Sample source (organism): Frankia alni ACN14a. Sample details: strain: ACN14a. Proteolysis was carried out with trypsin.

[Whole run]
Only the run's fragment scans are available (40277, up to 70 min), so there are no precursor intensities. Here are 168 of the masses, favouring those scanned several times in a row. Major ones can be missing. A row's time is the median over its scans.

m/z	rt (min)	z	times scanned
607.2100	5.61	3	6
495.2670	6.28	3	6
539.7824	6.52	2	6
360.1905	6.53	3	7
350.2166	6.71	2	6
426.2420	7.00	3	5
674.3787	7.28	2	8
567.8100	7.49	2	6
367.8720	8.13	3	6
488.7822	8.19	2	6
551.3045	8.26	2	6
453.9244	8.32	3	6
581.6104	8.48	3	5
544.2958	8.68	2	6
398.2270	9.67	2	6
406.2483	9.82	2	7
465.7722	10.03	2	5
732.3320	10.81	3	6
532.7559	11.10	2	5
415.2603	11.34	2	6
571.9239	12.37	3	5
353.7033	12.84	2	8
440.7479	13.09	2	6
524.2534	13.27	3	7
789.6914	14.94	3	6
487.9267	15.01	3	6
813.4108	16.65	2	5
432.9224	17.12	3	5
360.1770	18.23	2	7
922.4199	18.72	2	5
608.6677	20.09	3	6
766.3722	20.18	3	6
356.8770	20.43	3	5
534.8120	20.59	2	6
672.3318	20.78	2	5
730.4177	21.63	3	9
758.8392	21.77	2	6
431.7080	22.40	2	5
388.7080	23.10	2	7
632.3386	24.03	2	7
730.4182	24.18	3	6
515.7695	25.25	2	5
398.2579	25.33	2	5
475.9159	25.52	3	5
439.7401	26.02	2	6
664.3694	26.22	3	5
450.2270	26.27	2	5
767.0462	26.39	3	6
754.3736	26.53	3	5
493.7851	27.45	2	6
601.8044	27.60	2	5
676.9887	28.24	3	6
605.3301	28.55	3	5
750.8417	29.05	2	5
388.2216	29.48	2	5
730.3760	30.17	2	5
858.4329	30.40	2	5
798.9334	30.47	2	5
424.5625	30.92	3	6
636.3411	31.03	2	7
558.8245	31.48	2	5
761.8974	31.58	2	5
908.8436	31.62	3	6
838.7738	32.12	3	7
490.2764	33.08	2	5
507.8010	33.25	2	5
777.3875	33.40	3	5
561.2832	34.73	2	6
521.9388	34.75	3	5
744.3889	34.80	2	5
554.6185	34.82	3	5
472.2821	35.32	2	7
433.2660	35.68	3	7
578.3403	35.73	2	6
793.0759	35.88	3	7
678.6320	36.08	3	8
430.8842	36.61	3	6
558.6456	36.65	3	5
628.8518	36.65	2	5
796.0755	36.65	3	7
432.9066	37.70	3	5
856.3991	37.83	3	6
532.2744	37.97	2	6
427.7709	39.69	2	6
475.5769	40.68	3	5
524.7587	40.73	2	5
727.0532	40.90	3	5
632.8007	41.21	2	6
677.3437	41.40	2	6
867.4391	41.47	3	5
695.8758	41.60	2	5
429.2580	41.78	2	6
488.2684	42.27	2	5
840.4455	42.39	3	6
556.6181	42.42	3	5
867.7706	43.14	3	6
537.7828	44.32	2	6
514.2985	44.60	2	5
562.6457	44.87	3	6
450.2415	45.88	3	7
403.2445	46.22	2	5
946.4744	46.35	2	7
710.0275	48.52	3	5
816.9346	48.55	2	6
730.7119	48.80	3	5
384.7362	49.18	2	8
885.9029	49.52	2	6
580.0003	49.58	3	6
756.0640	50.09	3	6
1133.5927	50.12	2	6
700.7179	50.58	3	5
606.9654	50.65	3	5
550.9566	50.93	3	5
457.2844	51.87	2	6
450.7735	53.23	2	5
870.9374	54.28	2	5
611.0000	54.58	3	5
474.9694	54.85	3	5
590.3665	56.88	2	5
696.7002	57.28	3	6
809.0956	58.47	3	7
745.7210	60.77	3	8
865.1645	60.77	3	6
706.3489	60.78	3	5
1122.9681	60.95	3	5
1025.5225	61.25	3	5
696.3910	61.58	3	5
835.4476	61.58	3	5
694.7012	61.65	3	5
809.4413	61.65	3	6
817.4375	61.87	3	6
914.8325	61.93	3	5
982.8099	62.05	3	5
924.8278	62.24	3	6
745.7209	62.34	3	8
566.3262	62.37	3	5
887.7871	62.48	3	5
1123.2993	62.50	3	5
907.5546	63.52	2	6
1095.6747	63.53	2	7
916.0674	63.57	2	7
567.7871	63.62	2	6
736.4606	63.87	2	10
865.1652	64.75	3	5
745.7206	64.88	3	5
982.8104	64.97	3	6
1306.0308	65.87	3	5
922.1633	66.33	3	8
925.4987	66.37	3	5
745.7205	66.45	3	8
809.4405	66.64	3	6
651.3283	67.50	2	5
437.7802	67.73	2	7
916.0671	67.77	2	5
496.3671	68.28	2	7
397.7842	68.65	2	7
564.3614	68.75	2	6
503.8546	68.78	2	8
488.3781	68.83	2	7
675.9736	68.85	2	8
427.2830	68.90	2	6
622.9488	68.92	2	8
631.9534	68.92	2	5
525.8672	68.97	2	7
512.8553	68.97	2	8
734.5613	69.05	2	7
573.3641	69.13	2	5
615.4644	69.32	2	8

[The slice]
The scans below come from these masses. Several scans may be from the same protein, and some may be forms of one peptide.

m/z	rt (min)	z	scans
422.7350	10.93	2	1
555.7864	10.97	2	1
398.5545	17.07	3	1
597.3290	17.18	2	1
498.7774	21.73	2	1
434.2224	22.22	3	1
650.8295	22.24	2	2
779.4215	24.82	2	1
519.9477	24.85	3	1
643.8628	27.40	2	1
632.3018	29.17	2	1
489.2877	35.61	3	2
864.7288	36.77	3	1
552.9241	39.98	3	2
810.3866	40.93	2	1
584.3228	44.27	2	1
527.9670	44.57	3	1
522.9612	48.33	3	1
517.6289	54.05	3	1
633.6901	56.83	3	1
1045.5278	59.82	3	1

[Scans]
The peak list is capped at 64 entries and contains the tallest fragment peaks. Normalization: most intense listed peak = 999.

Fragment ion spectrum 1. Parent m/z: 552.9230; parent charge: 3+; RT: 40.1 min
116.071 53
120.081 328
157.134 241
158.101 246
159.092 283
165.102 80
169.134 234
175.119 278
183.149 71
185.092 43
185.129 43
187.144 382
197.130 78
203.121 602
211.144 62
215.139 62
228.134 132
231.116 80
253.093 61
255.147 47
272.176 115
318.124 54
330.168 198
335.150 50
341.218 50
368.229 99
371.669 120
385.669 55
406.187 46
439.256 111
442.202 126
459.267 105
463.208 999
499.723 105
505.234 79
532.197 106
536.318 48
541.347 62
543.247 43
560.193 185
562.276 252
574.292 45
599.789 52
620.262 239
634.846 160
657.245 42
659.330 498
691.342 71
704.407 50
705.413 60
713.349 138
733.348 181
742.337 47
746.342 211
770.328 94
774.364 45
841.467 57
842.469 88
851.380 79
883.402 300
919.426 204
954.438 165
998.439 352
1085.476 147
Proposed peptide: FC[Carbamidomethyl]DHPLLDPVGAC[Carbamidomethyl]R (secure, 99%)
From: NADH-quinone oxidoreductase (nuoG, Q0RRW2)
Peak assignments: y1 (175.12), y2 (335.15), y3 (406.19), y4 (463.21), y5 (562.28), y6 (659.33), y6++ (330.17), y7 (774.36), b4 (560.19), b5 (657.25), b6 (770.33), b6++ (385.67), b8 (998.44), b8++ (499.72), y2-NH3 (318.12), y13-H2O++ (746.34), a4 (532.20), a6 (742.34), internal-PV-CO (169.13), internal-PL-CO (183.15), internal-PV (197.13), internal-PL (211.14), internal-VGA (228.13), internal-DH (253.09), internal-PLLD (439.26), Imm-F (120.08)
Apparently also in the isolation window: AIWLDENSR/2 at m/z 552.28, with b2 (185.13), y4 (505.23), y5 (620.26), y6 (733.35), y7 (919.43)

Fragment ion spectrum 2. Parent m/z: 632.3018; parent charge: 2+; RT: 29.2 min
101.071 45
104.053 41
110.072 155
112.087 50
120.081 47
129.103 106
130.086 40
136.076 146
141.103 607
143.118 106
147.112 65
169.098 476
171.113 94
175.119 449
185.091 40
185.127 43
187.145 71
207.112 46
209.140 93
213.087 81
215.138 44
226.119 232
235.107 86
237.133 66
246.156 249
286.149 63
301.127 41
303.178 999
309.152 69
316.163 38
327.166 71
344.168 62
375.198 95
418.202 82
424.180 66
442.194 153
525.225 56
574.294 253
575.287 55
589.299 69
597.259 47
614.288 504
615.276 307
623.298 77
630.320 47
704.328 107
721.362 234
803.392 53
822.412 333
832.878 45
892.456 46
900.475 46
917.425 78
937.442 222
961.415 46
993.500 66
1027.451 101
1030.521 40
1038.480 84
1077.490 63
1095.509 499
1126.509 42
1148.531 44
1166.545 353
Proposed peptide: PAGTDTFGVDQR (secure, 99%)
From: NADH-quinone oxidoreductase (nuoG, Q0RRW2)
Peak assignments: y1 (175.12), y2 (303.18), y3 (418.20), y5 (574.29), y6 (721.36), y7 (822.41), y8 (937.44), y9 (1038.48), y10 (1095.51), y11 (1166.55), b2 (169.10), b3 (226.12), b4 (327.17), b5 (442.19), y2-NH3 (286.15), y10-H2O (1077.49), y11-H2O (1148.53), b4-H2O (309.15), b5-H2O (424.18), a2 (141.10), precursor-H2O++ (623.30), Imm-Q (101.07), Imm-R-NH3 (112.09), Imm-F (120.08)

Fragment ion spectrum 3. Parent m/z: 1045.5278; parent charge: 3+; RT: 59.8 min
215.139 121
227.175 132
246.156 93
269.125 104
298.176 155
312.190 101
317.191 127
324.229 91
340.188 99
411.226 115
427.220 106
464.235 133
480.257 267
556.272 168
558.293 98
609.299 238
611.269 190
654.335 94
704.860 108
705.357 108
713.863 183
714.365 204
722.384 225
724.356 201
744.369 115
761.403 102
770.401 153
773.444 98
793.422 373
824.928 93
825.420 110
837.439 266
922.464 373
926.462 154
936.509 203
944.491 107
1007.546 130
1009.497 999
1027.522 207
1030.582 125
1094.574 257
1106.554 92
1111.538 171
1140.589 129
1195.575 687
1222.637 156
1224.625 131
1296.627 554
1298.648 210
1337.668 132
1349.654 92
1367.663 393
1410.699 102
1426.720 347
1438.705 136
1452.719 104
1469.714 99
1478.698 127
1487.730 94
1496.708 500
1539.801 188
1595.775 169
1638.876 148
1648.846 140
Proposed peptide: LTTPLIRDDDTGQLVEATWSEALEYAAR (secure, 99%)
From: NADH-quinone oxidoreductase (nuoG, Q0RRW2)
Peak assignments: y2 (246.16), y3 (317.19), y4 (480.26), y5 (609.30), y6 (722.38), y7 (793.42), y8 (922.46), y9 (1009.50), y10 (1195.58), y11 (1296.63), y12 (1367.66), y13 (1496.71), y14 (1595.78), b2 (215.14), b10 (1140.59), b12 (1298.65), b13 (1426.72), b13++ (713.86), b14 (1539.80), b14++ (770.40), b15 (1638.88), y6-NH3 (705.36), y12-H2O (1349.65), y13-H2O (1478.70), b3-H2O (298.18), b9-H2O (1007.55), b13-H2O++ (704.86), b14-H2O++ (761.40), internal-LI (227.18), internal-TPL (312.19), internal-PLI (324.23), b13++ iso1 (714.37)

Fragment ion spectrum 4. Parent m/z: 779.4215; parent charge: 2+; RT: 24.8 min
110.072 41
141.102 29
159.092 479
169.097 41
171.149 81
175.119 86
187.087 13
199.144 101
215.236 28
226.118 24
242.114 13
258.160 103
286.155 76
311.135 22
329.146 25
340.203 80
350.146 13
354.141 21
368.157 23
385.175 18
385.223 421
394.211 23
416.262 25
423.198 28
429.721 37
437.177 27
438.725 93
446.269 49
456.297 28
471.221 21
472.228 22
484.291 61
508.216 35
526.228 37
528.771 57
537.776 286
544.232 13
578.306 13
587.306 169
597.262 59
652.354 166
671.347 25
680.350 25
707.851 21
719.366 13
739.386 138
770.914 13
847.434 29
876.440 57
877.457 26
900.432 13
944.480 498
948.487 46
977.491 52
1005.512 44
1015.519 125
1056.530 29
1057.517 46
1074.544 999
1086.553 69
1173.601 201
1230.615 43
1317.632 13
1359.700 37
Proposed peptide: VVWVPTHSPGSHVR (secure, 99%)
From: NADH-quinone oxidoreductase (nuoG, Q0RRW2)
Peak assignments: y1 (175.12), y6 (652.35), y7 (739.39), y8 (876.44), y8++ (438.73), y9 (977.49), y10 (1074.54), y10++ (537.78), y11++ (587.31), y12 (1359.70), y12++ (680.35), b2 (199.14), b3 (385.22), b4 (484.29), y8-H2O++ (429.72), y10-H2O (1056.53), y10-NH3 (1057.52), y10-H2O++ (528.77), y11-H2O++ (578.31), y12-H2O++ (671.35), a2 (171.15), a4 (456.30), internal-SPG (242.11), internal-VW-CO (258.16), internal-VW (286.16), internal-SPGS (329.15), internal-PTHS (423.20), Imm-H (110.07), Imm-W (159.09)

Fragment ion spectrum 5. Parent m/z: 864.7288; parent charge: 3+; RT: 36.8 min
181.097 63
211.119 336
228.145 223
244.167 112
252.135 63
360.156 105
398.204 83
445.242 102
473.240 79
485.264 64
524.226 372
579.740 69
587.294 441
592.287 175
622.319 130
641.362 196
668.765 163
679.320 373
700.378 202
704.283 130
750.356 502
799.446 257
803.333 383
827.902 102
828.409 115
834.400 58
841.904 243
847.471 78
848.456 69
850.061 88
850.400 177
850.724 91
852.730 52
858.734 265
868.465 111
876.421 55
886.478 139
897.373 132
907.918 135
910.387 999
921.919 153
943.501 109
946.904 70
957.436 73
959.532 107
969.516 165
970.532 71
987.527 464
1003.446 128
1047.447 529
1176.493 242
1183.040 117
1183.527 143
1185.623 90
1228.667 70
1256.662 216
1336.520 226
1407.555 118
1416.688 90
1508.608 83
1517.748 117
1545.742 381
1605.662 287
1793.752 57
Proposed peptide: ARPFDLVSTPTAC[Carbamidomethyl]EHC[Carbamidomethyl]ASGC[Carbamidomethyl]SLR (secure, 99%)
From: NADH-quinone oxidoreductase (nuoG, Q0RRW2)
Peak assignments: y5 (592.29), y6 (679.32), y7 (750.36), y8 (910.39), y9 (1047.45), y9++ (524.23), y10 (1176.49), y11 (1336.52), y11++ (668.77), y12 (1407.56), y12++ (704.28), y13 (1508.61), y14 (1605.66), y14++ (803.33), y16 (1793.75), y16++ (897.37), y17++ (946.90), y18++ (1003.45), b2 (228.15), b5 (587.29), b6 (700.38), b7 (799.45), b8 (886.48), b9 (987.53), b11 (1185.62), b12 (1256.66), b13 (1416.69), b14 (1545.74), b15++ (841.90), b16++ (921.92), b17++ (957.44), y10-H2O++ (579.74), b2-NH3 (211.12), b8-H2O (868.47), b9-H2O (969.52), b9-H2O++ (485.26), a9 (959.53), a12 (1228.67), a14 (1517.75), precursor-H2O+++ (858.73), internal-PFD (360.16), internal-PFDL (473.24)

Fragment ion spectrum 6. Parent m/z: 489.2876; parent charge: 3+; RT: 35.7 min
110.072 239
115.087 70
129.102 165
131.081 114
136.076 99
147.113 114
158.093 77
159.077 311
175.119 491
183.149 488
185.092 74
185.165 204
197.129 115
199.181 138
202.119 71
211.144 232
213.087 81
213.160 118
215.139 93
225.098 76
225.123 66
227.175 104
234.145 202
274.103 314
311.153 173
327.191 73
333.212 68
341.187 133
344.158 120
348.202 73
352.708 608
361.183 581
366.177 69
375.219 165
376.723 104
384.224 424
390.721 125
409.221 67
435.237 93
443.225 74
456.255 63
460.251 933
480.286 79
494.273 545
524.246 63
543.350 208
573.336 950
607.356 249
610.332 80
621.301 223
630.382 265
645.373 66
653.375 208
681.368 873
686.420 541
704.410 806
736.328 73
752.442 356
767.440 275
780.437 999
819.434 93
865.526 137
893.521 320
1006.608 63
Proposed peptide: AVREPGAVILVGER (secure, 99%)
From: NADH-quinone oxidoreductase (nuoG, Q0RRW2)
Peak assignments: y1 (175.12), y3 (361.18), y4 (460.25), y5 (573.34), y6 (686.42), b4 (456.26), b6 (610.33), b7 (681.37), b7++ (341.19), b8 (780.44), b8++ (390.72), b9 (893.52), b10 (1006.61), y1-NH3 (158.09), y3-NH3 (344.16), y4-NH3 (443.23), a7 (653.38), a8 (752.44), a9 (865.53), internal-VI-CO (185.17), internal-IL-CO (199.18), internal-VI (213.16), internal-IL (227.18)
Apparently also in the isolation window: TGDPLGYVR/2 at m/z 489.26, with b2 (159.08), b3 (274.10), y4 (494.27), y5 (607.36), y6 (704.41), y7 (819.43)

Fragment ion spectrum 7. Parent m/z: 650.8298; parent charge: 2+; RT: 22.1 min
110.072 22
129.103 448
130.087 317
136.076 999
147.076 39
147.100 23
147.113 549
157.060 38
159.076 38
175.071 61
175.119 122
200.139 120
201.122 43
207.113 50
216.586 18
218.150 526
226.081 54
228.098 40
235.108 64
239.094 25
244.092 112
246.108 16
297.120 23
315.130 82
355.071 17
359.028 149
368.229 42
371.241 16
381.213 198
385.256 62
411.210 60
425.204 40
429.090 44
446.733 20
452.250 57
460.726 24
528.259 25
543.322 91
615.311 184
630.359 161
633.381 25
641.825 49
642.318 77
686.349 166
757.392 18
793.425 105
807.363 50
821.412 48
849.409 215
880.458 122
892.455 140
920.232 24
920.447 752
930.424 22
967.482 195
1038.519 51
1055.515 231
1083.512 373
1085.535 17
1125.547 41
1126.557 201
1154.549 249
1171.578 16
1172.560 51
Proposed peptide: LTREDAYAYAK (secure, 99%)
From: NADH-quinone oxidoreductase (nuoG, Q0RRW2)
Peak assignments: y1 (147.11), y2 (218.15), y3 (381.21), y4 (452.25), y8 (930.42), b3 (371.24), b5 (615.31), b6 (686.35), b7 (849.41), b7++ (425.20), b8 (920.45), b8++ (460.73), b9 (1083.51), b10 (1154.55), y1-H2O (129.10), y1-NH3 (130.09), y2-H2O (200.14), y2-NH3 (201.12), a7 (821.41), a8 (892.46), a9 (1055.52), a10 (1126.56), precursor-H2O++ (641.83), precursor-NH3++ (642.32), internal-AY-CO (207.11), internal-AY (235.11), Imm-Y (136.08)

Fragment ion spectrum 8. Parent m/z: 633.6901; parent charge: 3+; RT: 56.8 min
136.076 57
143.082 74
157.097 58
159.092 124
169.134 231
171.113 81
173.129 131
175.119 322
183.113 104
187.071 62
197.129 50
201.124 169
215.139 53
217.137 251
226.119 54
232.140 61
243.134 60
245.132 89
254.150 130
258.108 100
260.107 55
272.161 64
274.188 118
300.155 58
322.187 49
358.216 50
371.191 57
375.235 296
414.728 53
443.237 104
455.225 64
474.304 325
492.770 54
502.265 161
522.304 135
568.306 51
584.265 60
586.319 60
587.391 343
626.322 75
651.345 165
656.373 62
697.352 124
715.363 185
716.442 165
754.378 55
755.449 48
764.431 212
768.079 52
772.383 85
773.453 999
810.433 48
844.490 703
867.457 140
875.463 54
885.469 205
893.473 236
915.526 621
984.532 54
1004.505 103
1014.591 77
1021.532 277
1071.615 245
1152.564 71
Proposed peptide: LSAATAAEIGVAAGELVTVR (secure, 99%)
From: NADH-quinone oxidoreductase (nuoG, Q0RRW2)
Peak assignments: y1 (175.12), y2 (274.19), y3 (375.24), y4 (474.30), y5 (587.39), y7 (773.45), y8 (844.49), y9 (915.53), y10 (1014.59), y11 (1071.62), b2 (201.12), b3 (272.16), b7 (586.32), b8 (715.36), b10 (885.47), b11 (984.53), y7-H2O (755.45), b2-H2O (183.11), b3-H2O (254.15), b7-H2O (568.31), b8-H2O (697.35), b9-H2O (810.43), b10-H2O (867.46), a2 (173.13), internal-AA (143.08), internal-GV (157.10), internal-IG (171.11), internal-GE (187.07), internal-EI-CO (215.14), internal-EI (243.13), internal-AGE (258.11), internal-EIG (300.16), internal-AEIG (371.19)
Apparently also in the isolation window: IMQELESLFR/2 at m/z 633.33, with b2 (245.13), y2 (322.19), y4 (522.30), y5 (651.35), y6 (764.43), y7 (893.47), y8 (1021.53)

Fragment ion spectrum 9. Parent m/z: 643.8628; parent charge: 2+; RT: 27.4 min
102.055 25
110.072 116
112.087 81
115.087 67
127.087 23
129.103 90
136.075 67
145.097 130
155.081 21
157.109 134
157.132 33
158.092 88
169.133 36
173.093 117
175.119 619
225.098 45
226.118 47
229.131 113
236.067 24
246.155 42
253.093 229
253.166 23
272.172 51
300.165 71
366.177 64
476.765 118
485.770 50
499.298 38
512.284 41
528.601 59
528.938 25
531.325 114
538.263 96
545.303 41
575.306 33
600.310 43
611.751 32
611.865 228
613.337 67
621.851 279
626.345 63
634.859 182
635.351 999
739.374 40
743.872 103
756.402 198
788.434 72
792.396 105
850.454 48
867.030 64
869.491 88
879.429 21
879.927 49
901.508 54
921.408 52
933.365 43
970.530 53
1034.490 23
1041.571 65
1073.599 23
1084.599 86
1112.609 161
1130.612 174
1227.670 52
Proposed peptide: RGTALGAELTAAR (secure, 99%)
From: NADH-quinone oxidoreductase (nuoG, Q0RRW2)
Peak assignments: y1 (175.12), y2 (246.16), y5 (531.33), y8 (788.43), y9 (901.51), y11 (1073.60), y12 (1130.61), b5 (499.30), b8 (756.40), b9 (869.49), b10 (970.53), b10++ (485.77), b11 (1041.57), b12 (1112.61), y1-H2O (157.11), y1-NH3 (158.09), y2-NH3 (229.13), y3-NH3 (300.17), b8-NH3 (739.37), b10-H2O++ (476.77), b11-H2O++ (512.28), precursor-H2O++ (634.86), precursor-NH3++ (635.35), internal-TA-CO (145.10), internal-TA-H2O (155.08), internal-TA (173.09), Imm-E (102.06), Imm-R-NH3 (112.09)

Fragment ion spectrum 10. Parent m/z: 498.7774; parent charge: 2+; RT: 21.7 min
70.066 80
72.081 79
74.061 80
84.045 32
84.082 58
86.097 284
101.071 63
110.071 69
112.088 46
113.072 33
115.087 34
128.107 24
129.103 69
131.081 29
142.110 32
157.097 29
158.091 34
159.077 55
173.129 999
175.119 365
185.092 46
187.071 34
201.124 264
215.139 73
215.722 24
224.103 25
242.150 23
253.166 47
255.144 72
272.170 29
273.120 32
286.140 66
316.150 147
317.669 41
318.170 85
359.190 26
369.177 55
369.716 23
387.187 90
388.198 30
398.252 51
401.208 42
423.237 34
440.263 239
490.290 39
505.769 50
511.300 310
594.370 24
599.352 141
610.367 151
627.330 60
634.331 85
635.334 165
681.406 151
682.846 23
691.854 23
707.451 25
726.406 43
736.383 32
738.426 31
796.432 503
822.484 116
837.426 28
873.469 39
Proposed peptide: TVDAVAPAPR (secure, 99%)
From: NADH-quinone oxidoreductase (nuoG, Q0RRW2)
Peak assignments: y1 (175.12), y2 (272.17), y4 (440.26), y5 (511.30), y6 (610.37), y7 (681.41), y8 (796.43), b2 (201.12), b3 (316.15), b4 (387.19), y1-NH3 (158.09), y2-NH3 (255.14), y4-NH3 (423.24), b4-H2O (369.18), a1 (74.06), a2 (173.13), a4 (359.19), internal-DA-CO (159.08), internal-DA (187.07), internal-VDA (286.14), Imm-P (70.07), Imm-V (72.08), Imm-R-NH3 (112.09)
Apparently also in the isolation window: GAIRPVIDR/2 at m/z 498.80, with b3 (242.15), b4 (398.25), b6 (594.37), y5 (599.35), b8 (822.48)

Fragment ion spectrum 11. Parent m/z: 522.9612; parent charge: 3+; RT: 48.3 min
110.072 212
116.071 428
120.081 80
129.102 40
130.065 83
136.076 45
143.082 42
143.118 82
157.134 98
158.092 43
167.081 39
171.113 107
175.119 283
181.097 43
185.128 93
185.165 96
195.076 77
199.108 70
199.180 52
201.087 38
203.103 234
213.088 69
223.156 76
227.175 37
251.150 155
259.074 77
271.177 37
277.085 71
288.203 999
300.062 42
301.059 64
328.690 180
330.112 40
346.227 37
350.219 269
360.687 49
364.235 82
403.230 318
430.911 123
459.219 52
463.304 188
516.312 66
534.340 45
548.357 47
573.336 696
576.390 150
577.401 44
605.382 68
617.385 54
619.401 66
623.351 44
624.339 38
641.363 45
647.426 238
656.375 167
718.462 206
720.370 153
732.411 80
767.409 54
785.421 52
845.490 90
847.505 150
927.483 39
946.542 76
Proposed peptide: VLHLLAAEM[Oxidation]GIDLR (secure, 99%)
From: NADH-quinone oxidoreductase (nuoG, Q0RRW2)
Peak assignments: y1 (175.12), y2 (288.20), y3 (403.23), y4 (516.31), y5 (573.34), y6 (720.37), y6++ (360.69), b3 (350.22), b4 (463.30), b5 (576.39), b6 (647.43), b7 (718.46), b8 (847.51), y1-NH3 (158.09), y2-NH3 (271.18), y6-CH4SO (656.38), y6-CH4SO++ (328.69), y7-CH4SO (785.42), a2 (185.17), internal-AA (143.08), internal-GI-CO (143.12), internal-LA-CO (157.13), internal-GI (171.11), internal-LA (185.13), internal-LL-CO (199.18), internal-AE (201.09), internal-LH-CO (223.16), internal-LL (227.18), internal-LH (251.15), internal-EM[Oxidation]-H2O (259.07), internal-EM[Oxidation] (277.09), internal-LHL (364.24), Imm-H (110.07)

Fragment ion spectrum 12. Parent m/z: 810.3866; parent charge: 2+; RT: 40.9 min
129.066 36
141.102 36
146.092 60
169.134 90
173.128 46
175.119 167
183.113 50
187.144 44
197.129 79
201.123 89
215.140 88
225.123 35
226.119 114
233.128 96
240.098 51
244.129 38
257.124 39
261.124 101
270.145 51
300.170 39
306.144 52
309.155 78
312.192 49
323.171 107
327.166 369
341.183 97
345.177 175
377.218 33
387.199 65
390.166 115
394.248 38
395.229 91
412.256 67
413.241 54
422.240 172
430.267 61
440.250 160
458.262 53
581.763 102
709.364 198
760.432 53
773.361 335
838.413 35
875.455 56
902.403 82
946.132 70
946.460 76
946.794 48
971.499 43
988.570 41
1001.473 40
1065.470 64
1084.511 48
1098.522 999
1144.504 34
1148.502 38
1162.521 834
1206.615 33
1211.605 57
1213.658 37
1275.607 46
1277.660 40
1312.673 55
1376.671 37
Proposed peptide: GSVTLPYEPAAM[Oxidation]PDR (secure, 99%)
From: NADH-quinone oxidoreductase (nuoG, Q0RRW2)
Peak assignments: y1 (175.12), y3 (387.20), y7 (773.36), y8 (902.40), y9 (1065.47), y10 (1162.52), y10++ (581.76), y11 (1275.61), b3 (244.13), b4 (345.18), b5 (458.26), y7-CH4SO (709.36), y9-CH4SO (1001.47), y10-CH4SO (1098.52), y10-H2O (1144.50), y11-CH4SO (1211.61), b3-H2O (226.12), b4-H2O (327.17), b5-H2O (440.25), a5 (430.27), internal-TLP (312.19), internal-PYE (390.17)

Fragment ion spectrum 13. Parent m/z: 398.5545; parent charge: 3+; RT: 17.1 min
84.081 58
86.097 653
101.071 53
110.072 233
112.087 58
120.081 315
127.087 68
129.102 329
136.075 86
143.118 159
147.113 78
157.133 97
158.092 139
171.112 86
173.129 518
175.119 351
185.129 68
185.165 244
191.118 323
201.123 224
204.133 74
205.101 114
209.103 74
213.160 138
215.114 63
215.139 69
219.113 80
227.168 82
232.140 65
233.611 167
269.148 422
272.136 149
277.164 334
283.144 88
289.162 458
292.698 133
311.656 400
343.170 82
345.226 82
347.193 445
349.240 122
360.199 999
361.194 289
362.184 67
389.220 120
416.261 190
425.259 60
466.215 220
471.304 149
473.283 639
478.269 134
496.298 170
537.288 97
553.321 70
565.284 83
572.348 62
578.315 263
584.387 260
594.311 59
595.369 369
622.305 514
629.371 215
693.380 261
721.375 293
Proposed peptide: DRHGVGVLAGGR (secure, 99%)
From: NADH-quinone oxidoreductase (nuoG, Q0RRW2)
Peak assignments: y1 (175.12), y2 (232.14), y3 (289.16), y4 (360.20), y5 (473.28), y6 (572.35), y7 (629.37), b2 (272.14), b3++ (205.10), b4 (466.22), b4++ (233.61), b5 (565.28), b5++ (283.14), b6 (622.31), b6++ (311.66), b7 (721.38), b7++ (361.19), y1-NH3 (158.09), y2-NH3 (215.11), y4-NH3 (343.17), a5 (537.29), a6 (594.31), a7 (693.38), internal-LA-CO (157.13), internal-LA (185.13), internal-VL-CO (185.17), internal-VL (213.16), Imm-L/I (86.10), Imm-H (110.07), Imm-R-NH3 (112.09)

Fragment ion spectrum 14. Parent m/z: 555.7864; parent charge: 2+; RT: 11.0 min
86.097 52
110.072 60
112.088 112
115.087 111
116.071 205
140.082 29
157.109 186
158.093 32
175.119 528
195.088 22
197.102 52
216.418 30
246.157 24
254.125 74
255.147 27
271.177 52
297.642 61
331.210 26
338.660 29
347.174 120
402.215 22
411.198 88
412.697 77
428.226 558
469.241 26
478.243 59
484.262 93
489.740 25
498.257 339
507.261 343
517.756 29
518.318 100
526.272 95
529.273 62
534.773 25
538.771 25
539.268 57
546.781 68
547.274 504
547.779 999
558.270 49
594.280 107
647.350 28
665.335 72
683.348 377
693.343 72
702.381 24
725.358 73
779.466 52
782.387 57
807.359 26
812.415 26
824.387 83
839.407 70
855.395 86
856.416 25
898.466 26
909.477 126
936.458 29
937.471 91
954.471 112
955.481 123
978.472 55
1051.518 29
Proposed peptide: RVGDEPAGGRP (secure, 99%)
From: NADH-quinone oxidoreductase (nuoG, Q0RRW2)
Peak assignments: y1 (116.07), y7 (683.35), y9 (855.40), y10 (954.47), b4 (428.23), b7 (725.36), b8 (782.39), b9 (839.41), b10++ (498.26), y2-NH3 (255.15), y7-H2O (665.34), y10-H2O (936.46), b4-NH3 (411.20), b5-H2O (539.27), b10-NH3 (978.47), b10-NH3++ (489.74), precursor-H2O++ (546.78), precursor-NH3++ (547.27), Imm-R-NH3 (112.09)
Apparently also in the isolation window: RGNHEVMIR/2 at m/z 556.29, with y1 (175.12), b5 (594.28), b6 (693.34), b7 (824.39), b8 (937.47), y8 (955.48)

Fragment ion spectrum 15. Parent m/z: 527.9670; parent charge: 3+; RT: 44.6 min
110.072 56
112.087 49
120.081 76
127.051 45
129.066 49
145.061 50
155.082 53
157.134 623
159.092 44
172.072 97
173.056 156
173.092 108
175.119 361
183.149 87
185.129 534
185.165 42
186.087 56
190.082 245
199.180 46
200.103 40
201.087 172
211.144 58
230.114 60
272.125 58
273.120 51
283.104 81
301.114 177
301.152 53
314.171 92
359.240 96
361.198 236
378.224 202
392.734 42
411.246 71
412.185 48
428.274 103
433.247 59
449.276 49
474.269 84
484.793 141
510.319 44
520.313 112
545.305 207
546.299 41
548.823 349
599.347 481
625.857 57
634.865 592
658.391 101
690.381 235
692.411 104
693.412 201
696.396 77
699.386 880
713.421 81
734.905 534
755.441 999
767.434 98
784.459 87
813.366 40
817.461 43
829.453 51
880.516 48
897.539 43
Proposed peptide: LAEATGAALAWVPRR (secure, 99%)
From: NADH-quinone oxidoreductase (nuoG, Q0RRW2)
Peak assignments: y1 (175.12), y3 (428.27), y5 (713.42), y6 (784.46), y6++ (392.73), y7 (897.54), y7++ (449.28), y8++ (484.79), y9++ (520.31), y10++ (548.82), y11++ (599.35), y12++ (634.87), y13++ (699.39), y14++ (734.91), b2 (185.13), b3 (314.17), y3-NH3 (411.25), y4-NH3 (510.32), y5-NH3 (696.40), y6-NH3 (767.43), y7-NH3 (880.52), y12-H2O++ (625.86), y13-H2O++ (690.38), a2 (157.13), internal-GA (129.07), internal-AT-H2O (155.08), internal-AT (173.09), internal-GAA (200.10), internal-AE (201.09), internal-ATG (230.11), internal-AEA (272.13), internal-ATGA (301.15), Imm-R-NH3 (112.09), Imm-W (159.09)

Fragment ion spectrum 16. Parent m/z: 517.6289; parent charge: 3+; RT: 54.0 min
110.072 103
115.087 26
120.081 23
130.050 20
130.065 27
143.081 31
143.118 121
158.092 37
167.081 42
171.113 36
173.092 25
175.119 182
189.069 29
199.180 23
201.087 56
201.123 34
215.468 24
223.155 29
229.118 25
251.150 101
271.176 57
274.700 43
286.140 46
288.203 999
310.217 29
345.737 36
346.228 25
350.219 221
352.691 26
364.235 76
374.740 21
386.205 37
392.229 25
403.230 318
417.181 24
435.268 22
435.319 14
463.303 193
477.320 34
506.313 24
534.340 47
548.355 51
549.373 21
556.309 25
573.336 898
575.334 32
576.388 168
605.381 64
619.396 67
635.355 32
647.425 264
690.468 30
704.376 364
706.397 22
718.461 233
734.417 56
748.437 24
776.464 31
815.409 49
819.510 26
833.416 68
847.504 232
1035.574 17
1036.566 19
Relative to scan 11, this peptide measures about 16.00 Da lighter. Recurring here: that scan's b5, b6, b7, b8, y1, y2, y3 and y5. Moved by the same mass, divided by the ion's charge: that scan's y6 to 704.38, y6++ to 352.69.
Proposed peptide: VLHLLAAEMGIDLR (secure, 99%)
From: NADH-quinone oxidoreductase (nuoG, Q0RRW2)
Peak assignments: y1 (175.12), y2 (288.20), y3 (403.23), y5 (573.34), y6 (704.38), y6++ (352.69), y7 (833.42), b3 (350.22), b4 (463.30), b5 (576.39), b6 (647.43), b7 (718.46), b8 (847.50), b10 (1035.57), y1-NH3 (158.09), y2-NH3 (271.18), y3-NH3 (386.21), y5-NH3 (556.31), y7-H2O (815.41), a7 (690.47), a8 (819.51), internal-AA-CO (115.09), internal-AA (143.08), internal-GI-CO (143.12), internal-GI (171.11), internal-AE-CO (173.09), internal-MG (189.07), internal-AE (201.09), internal-ID-CO (201.12), internal-LH-CO (223.16), internal-ID (229.12), internal-LH (251.15), internal-GID (286.14), internal-LHL (364.24), internal-MGID (417.18), internal-HLLA (435.27), internal-LHLL (477.32), Imm-H (110.07)

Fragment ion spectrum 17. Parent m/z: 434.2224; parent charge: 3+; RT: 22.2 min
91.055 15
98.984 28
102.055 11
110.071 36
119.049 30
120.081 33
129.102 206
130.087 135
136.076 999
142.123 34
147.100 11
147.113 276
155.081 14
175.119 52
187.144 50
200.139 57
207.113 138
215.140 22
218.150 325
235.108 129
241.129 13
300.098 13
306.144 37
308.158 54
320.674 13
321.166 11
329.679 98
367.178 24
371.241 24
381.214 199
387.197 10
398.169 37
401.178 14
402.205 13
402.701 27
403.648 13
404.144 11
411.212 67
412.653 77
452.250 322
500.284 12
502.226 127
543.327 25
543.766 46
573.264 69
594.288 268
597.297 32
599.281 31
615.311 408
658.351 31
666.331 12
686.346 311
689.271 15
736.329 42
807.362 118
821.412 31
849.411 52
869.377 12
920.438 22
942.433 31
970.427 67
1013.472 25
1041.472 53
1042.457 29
Same neutral mass as scan 7, at another charge and at about the same time. The peaks in common include scan 7's b3, b5, b6, b7, y1, y2, y3 and y4.
Proposed peptide: LTREDAYAYAK (secure, 99%)
From: NADH-quinone oxidoreductase (nuoG, Q0RRW2)
Peak assignments: y1 (147.11), y2 (218.15), y3 (381.21), y4 (452.25), y9++ (543.77), y10++ (594.29), b2 (215.14), b3 (371.24), b4 (500.28), b5 (615.31), b5++ (308.16), b6 (686.35), b7 (849.41), y1-H2O (129.10), y1-NH3 (130.09), y2-H2O (200.14), b5-H2O (597.30), a2 (187.14), a6 (658.35), a7 (821.41), internal-AY-CO (207.11), internal-AY (235.11), internal-AYA (306.14), internal-TRE (387.20), internal-YAY (398.17), internal-RED (401.18), internal-TRED (502.23), Imm-E (102.06), Imm-Y (136.08)

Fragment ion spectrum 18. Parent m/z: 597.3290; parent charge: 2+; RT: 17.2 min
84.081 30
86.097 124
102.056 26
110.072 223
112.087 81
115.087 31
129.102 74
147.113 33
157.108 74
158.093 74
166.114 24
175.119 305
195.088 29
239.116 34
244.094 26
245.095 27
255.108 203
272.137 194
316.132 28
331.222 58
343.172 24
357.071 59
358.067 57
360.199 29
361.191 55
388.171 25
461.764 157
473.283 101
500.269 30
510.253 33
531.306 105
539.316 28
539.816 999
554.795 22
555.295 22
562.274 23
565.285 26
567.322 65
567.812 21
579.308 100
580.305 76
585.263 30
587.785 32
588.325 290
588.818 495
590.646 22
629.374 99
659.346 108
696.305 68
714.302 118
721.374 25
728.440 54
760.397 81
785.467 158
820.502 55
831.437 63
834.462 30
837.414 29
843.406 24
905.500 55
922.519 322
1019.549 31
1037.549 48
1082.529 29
The same neutral mass as scan 13, at another charge and at about the same time. The peaks in common include that scan's b2, b5, b7, b7++, y1, y4, y5 and y7.
Proposed peptide: DRHGVGVLAGGR (secure, 99%)
From: NADH-quinone oxidoreductase (nuoG, Q0RRW2)
Peak assignments: y1 (175.12), y4 (360.20), y5 (473.28), y7 (629.37), y8 (728.44), y9 (785.47), y10 (922.52), y10++ (461.76), y11++ (539.82), b2 (272.14), b5 (565.29), b7 (721.37), b7++ (361.19), b8 (834.46), b9 (905.50), b11 (1019.55), y1-H2O (157.11), y1-NH3 (158.09), y4-NH3 (343.17), y11-NH3++ (531.31), b2-NH3 (255.11), precursor-H2O++ (588.33), precursor-NH3++ (588.82), internal-HG (195.09), Imm-L/I (86.10), Imm-H (110.07), Imm-R-NH3 (112.09)
Apparently also in the isolation window: ESRPDEPM[Oxidation]ATGEAQVR/3 at m/z 596.94, with b5 (585.26), y6 (659.35), b6 (714.30), y7 (760.40), y8 (831.44)

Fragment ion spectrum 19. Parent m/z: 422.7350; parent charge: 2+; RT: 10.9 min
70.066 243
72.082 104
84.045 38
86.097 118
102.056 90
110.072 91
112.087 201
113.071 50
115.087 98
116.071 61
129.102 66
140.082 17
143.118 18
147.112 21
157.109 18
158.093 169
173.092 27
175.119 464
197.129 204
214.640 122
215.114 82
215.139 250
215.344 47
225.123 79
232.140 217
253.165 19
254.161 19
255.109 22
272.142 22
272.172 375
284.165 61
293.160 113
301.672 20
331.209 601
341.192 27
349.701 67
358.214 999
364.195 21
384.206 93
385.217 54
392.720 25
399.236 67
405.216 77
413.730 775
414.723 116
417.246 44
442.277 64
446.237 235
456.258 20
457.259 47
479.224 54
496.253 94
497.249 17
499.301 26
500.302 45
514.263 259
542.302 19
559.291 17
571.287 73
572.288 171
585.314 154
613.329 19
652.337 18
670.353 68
Proposed peptide: ELRDVGR (secure, 99%)
From: NADH-quinone oxidoreductase (nuoG, Q0RRW2)
Peak assignments: y1 (175.12), y2 (232.14), y3 (331.21), y4 (446.24), y5++ (301.67), y6++ (358.21), b3 (399.24), b4 (514.26), b5 (613.33), b6 (670.35), y1-H2O (157.11), y1-NH3 (158.09), y2-NH3 (215.11), y5-NH3 (585.31), y5-NH3++ (293.16), y6-NH3++ (349.70), b2-H2O (225.12), b4-H2O (496.25), b6-H2O (652.34), a1 (102.06), a2 (215.14), precursor-H2O++ (413.73), internal-LRD (385.22), Imm-V (72.08), Imm-E-H2O (84.05), Imm-L/I (86.10), Imm-R-NH3 (112.09)

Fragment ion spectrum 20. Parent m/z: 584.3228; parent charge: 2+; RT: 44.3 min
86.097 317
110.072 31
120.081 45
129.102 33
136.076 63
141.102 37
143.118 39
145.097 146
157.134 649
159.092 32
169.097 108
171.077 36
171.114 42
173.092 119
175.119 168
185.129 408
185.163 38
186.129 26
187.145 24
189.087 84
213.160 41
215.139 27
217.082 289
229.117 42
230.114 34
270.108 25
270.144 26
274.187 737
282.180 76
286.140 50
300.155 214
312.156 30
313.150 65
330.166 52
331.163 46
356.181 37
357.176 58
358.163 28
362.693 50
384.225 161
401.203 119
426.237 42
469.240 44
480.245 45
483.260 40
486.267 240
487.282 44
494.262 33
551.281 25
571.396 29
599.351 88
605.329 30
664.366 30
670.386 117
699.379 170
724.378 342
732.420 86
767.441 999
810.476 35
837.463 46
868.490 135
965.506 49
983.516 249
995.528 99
Proposed peptide: ALDTPALPDVR (secure, 99%)
From: NADH-quinone oxidoreductase (nuoG, Q0RRW2)
Peak assignments: y1 (175.12), y2 (274.19), y4 (486.27), y5 (599.35), y6 (670.39), y7 (767.44), y7++ (384.23), y8 (868.49), y9 (983.52), b2 (185.13), b3 (300.16), b4 (401.20), y4-NH3 (469.24), y8-NH3++ (426.24), y9-H2O (965.51), y9-H2O++ (483.26), b5-H2O (480.25), b6-H2O (551.28), b7-H2O (664.37), a2 (157.13), internal-PA-CO (141.10), internal-PA (169.10), internal-DT-CO (189.09), internal-DT (217.08), internal-LD (229.12), internal-TPA (270.14), internal-PAL (282.18), internal-PDV (312.16), internal-LDT (330.17), internal-PALPD (494.26), Imm-L/I (86.10)

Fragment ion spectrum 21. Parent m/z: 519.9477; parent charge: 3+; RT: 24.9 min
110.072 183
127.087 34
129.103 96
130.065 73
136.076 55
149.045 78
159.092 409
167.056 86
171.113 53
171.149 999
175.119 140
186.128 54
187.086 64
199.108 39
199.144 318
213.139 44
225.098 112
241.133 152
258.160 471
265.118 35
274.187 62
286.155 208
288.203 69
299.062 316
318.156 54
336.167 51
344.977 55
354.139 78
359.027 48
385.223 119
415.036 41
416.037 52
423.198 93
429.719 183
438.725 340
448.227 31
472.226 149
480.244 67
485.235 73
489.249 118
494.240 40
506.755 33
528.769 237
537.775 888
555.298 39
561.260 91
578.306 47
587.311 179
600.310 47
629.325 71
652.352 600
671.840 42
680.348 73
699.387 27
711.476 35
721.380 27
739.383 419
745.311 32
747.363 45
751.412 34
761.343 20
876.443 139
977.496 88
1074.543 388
The same neutral mass as scan 4, in a different charge state and at about the same time. Recurring here: that scan's y7, y8, y8++, y9, y10, y10++, y11++ and y12++.
Proposed peptide: VVWVPTHSPGSHVR (secure, 99%)
From: NADH-quinone oxidoreductase (nuoG, Q0RRW2)
Peak assignments: y1 (175.12), y2 (274.19), y5 (555.30), y6 (652.35), y7 (739.38), y8 (876.44), y8++ (438.73), y9 (977.50), y9++ (489.25), y10 (1074.54), y10++ (537.78), y11++ (587.31), y12++ (680.35), b2 (199.14), b3 (385.22), y7-H2O (721.38), y8-H2O++ (429.72), y9-H2O++ (480.24), y10-H2O++ (528.77), y11-H2O++ (578.31), y12-NH3++ (671.84), a2 (171.15), internal-PT-CO (171.11), internal-PT (199.11), internal-HS (225.10), internal-VW-CO (258.16), internal-VW (286.16), internal-PTH-H2O (318.16), internal-PTH (336.17), internal-PTHS (423.20), Imm-H (110.07), Imm-W (159.09)

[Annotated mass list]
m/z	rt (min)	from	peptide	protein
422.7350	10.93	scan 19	ELRDVGR	nuoG
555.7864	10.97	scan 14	RVGDEPAGGRP	nuoG
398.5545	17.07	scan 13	DRHGVGVLAGGR	nuoG
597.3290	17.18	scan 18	DRHGVGVLAGGR	nuoG
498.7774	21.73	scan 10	TVDAVAPAPR	nuoG
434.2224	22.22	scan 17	LTREDAYAYAK	nuoG
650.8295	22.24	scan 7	LTREDAYAYAK	nuoG
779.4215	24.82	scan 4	VVWVPTHSPGSHVR	nuoG
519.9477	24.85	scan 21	VVWVPTHSPGSHVR	nuoG
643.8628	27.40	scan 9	RGTALGAELTAAR	nuoG
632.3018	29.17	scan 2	PAGTDTFGVDQR	nuoG
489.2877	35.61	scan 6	AVREPGAVILVGER	nuoG
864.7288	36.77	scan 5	ARPFDLVSTPTAC[Carbamidomethyl]EHC[Carbamidomethyl]ASGC[Carbamidomethyl]SLR	nuoG
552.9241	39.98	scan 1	FC[Carbamidomethyl]DHPLLDPVGAC[Carbamidomethyl]R	nuoG
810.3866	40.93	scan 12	GSVTLPYEPAAM[Oxidation]PDR	nuoG
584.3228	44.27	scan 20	ALDTPALPDVR	nuoG
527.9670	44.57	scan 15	LAEATGAALAWVPRR	nuoG
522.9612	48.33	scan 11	VLHLLAAEM[Oxidation]GIDLR	nuoG
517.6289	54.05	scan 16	VLHLLAAEMGIDLR	nuoG
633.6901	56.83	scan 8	LSAATAAEIGVAAGELVTVR	nuoG
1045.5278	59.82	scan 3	LTTPLIRDDDTGQLVEATWSEALEYAAR	nuoG

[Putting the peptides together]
- Scans 1, 2, 3, 4, 5, 6, 7, 8, 9, 10, 11, 12, 13, 14, 15, 16, 17, 18, 19, 20 and 21: 17 peptides of NADH-quinone oxidoreductase (nuoG, Q0RRW2). These scans cover residues 48-61, 228-250, 291-318, 325-347, 476-489, 503-517, 648-672, 682-688, 746-765, 769-797, 818-842 and 886-906 of its 906 residues.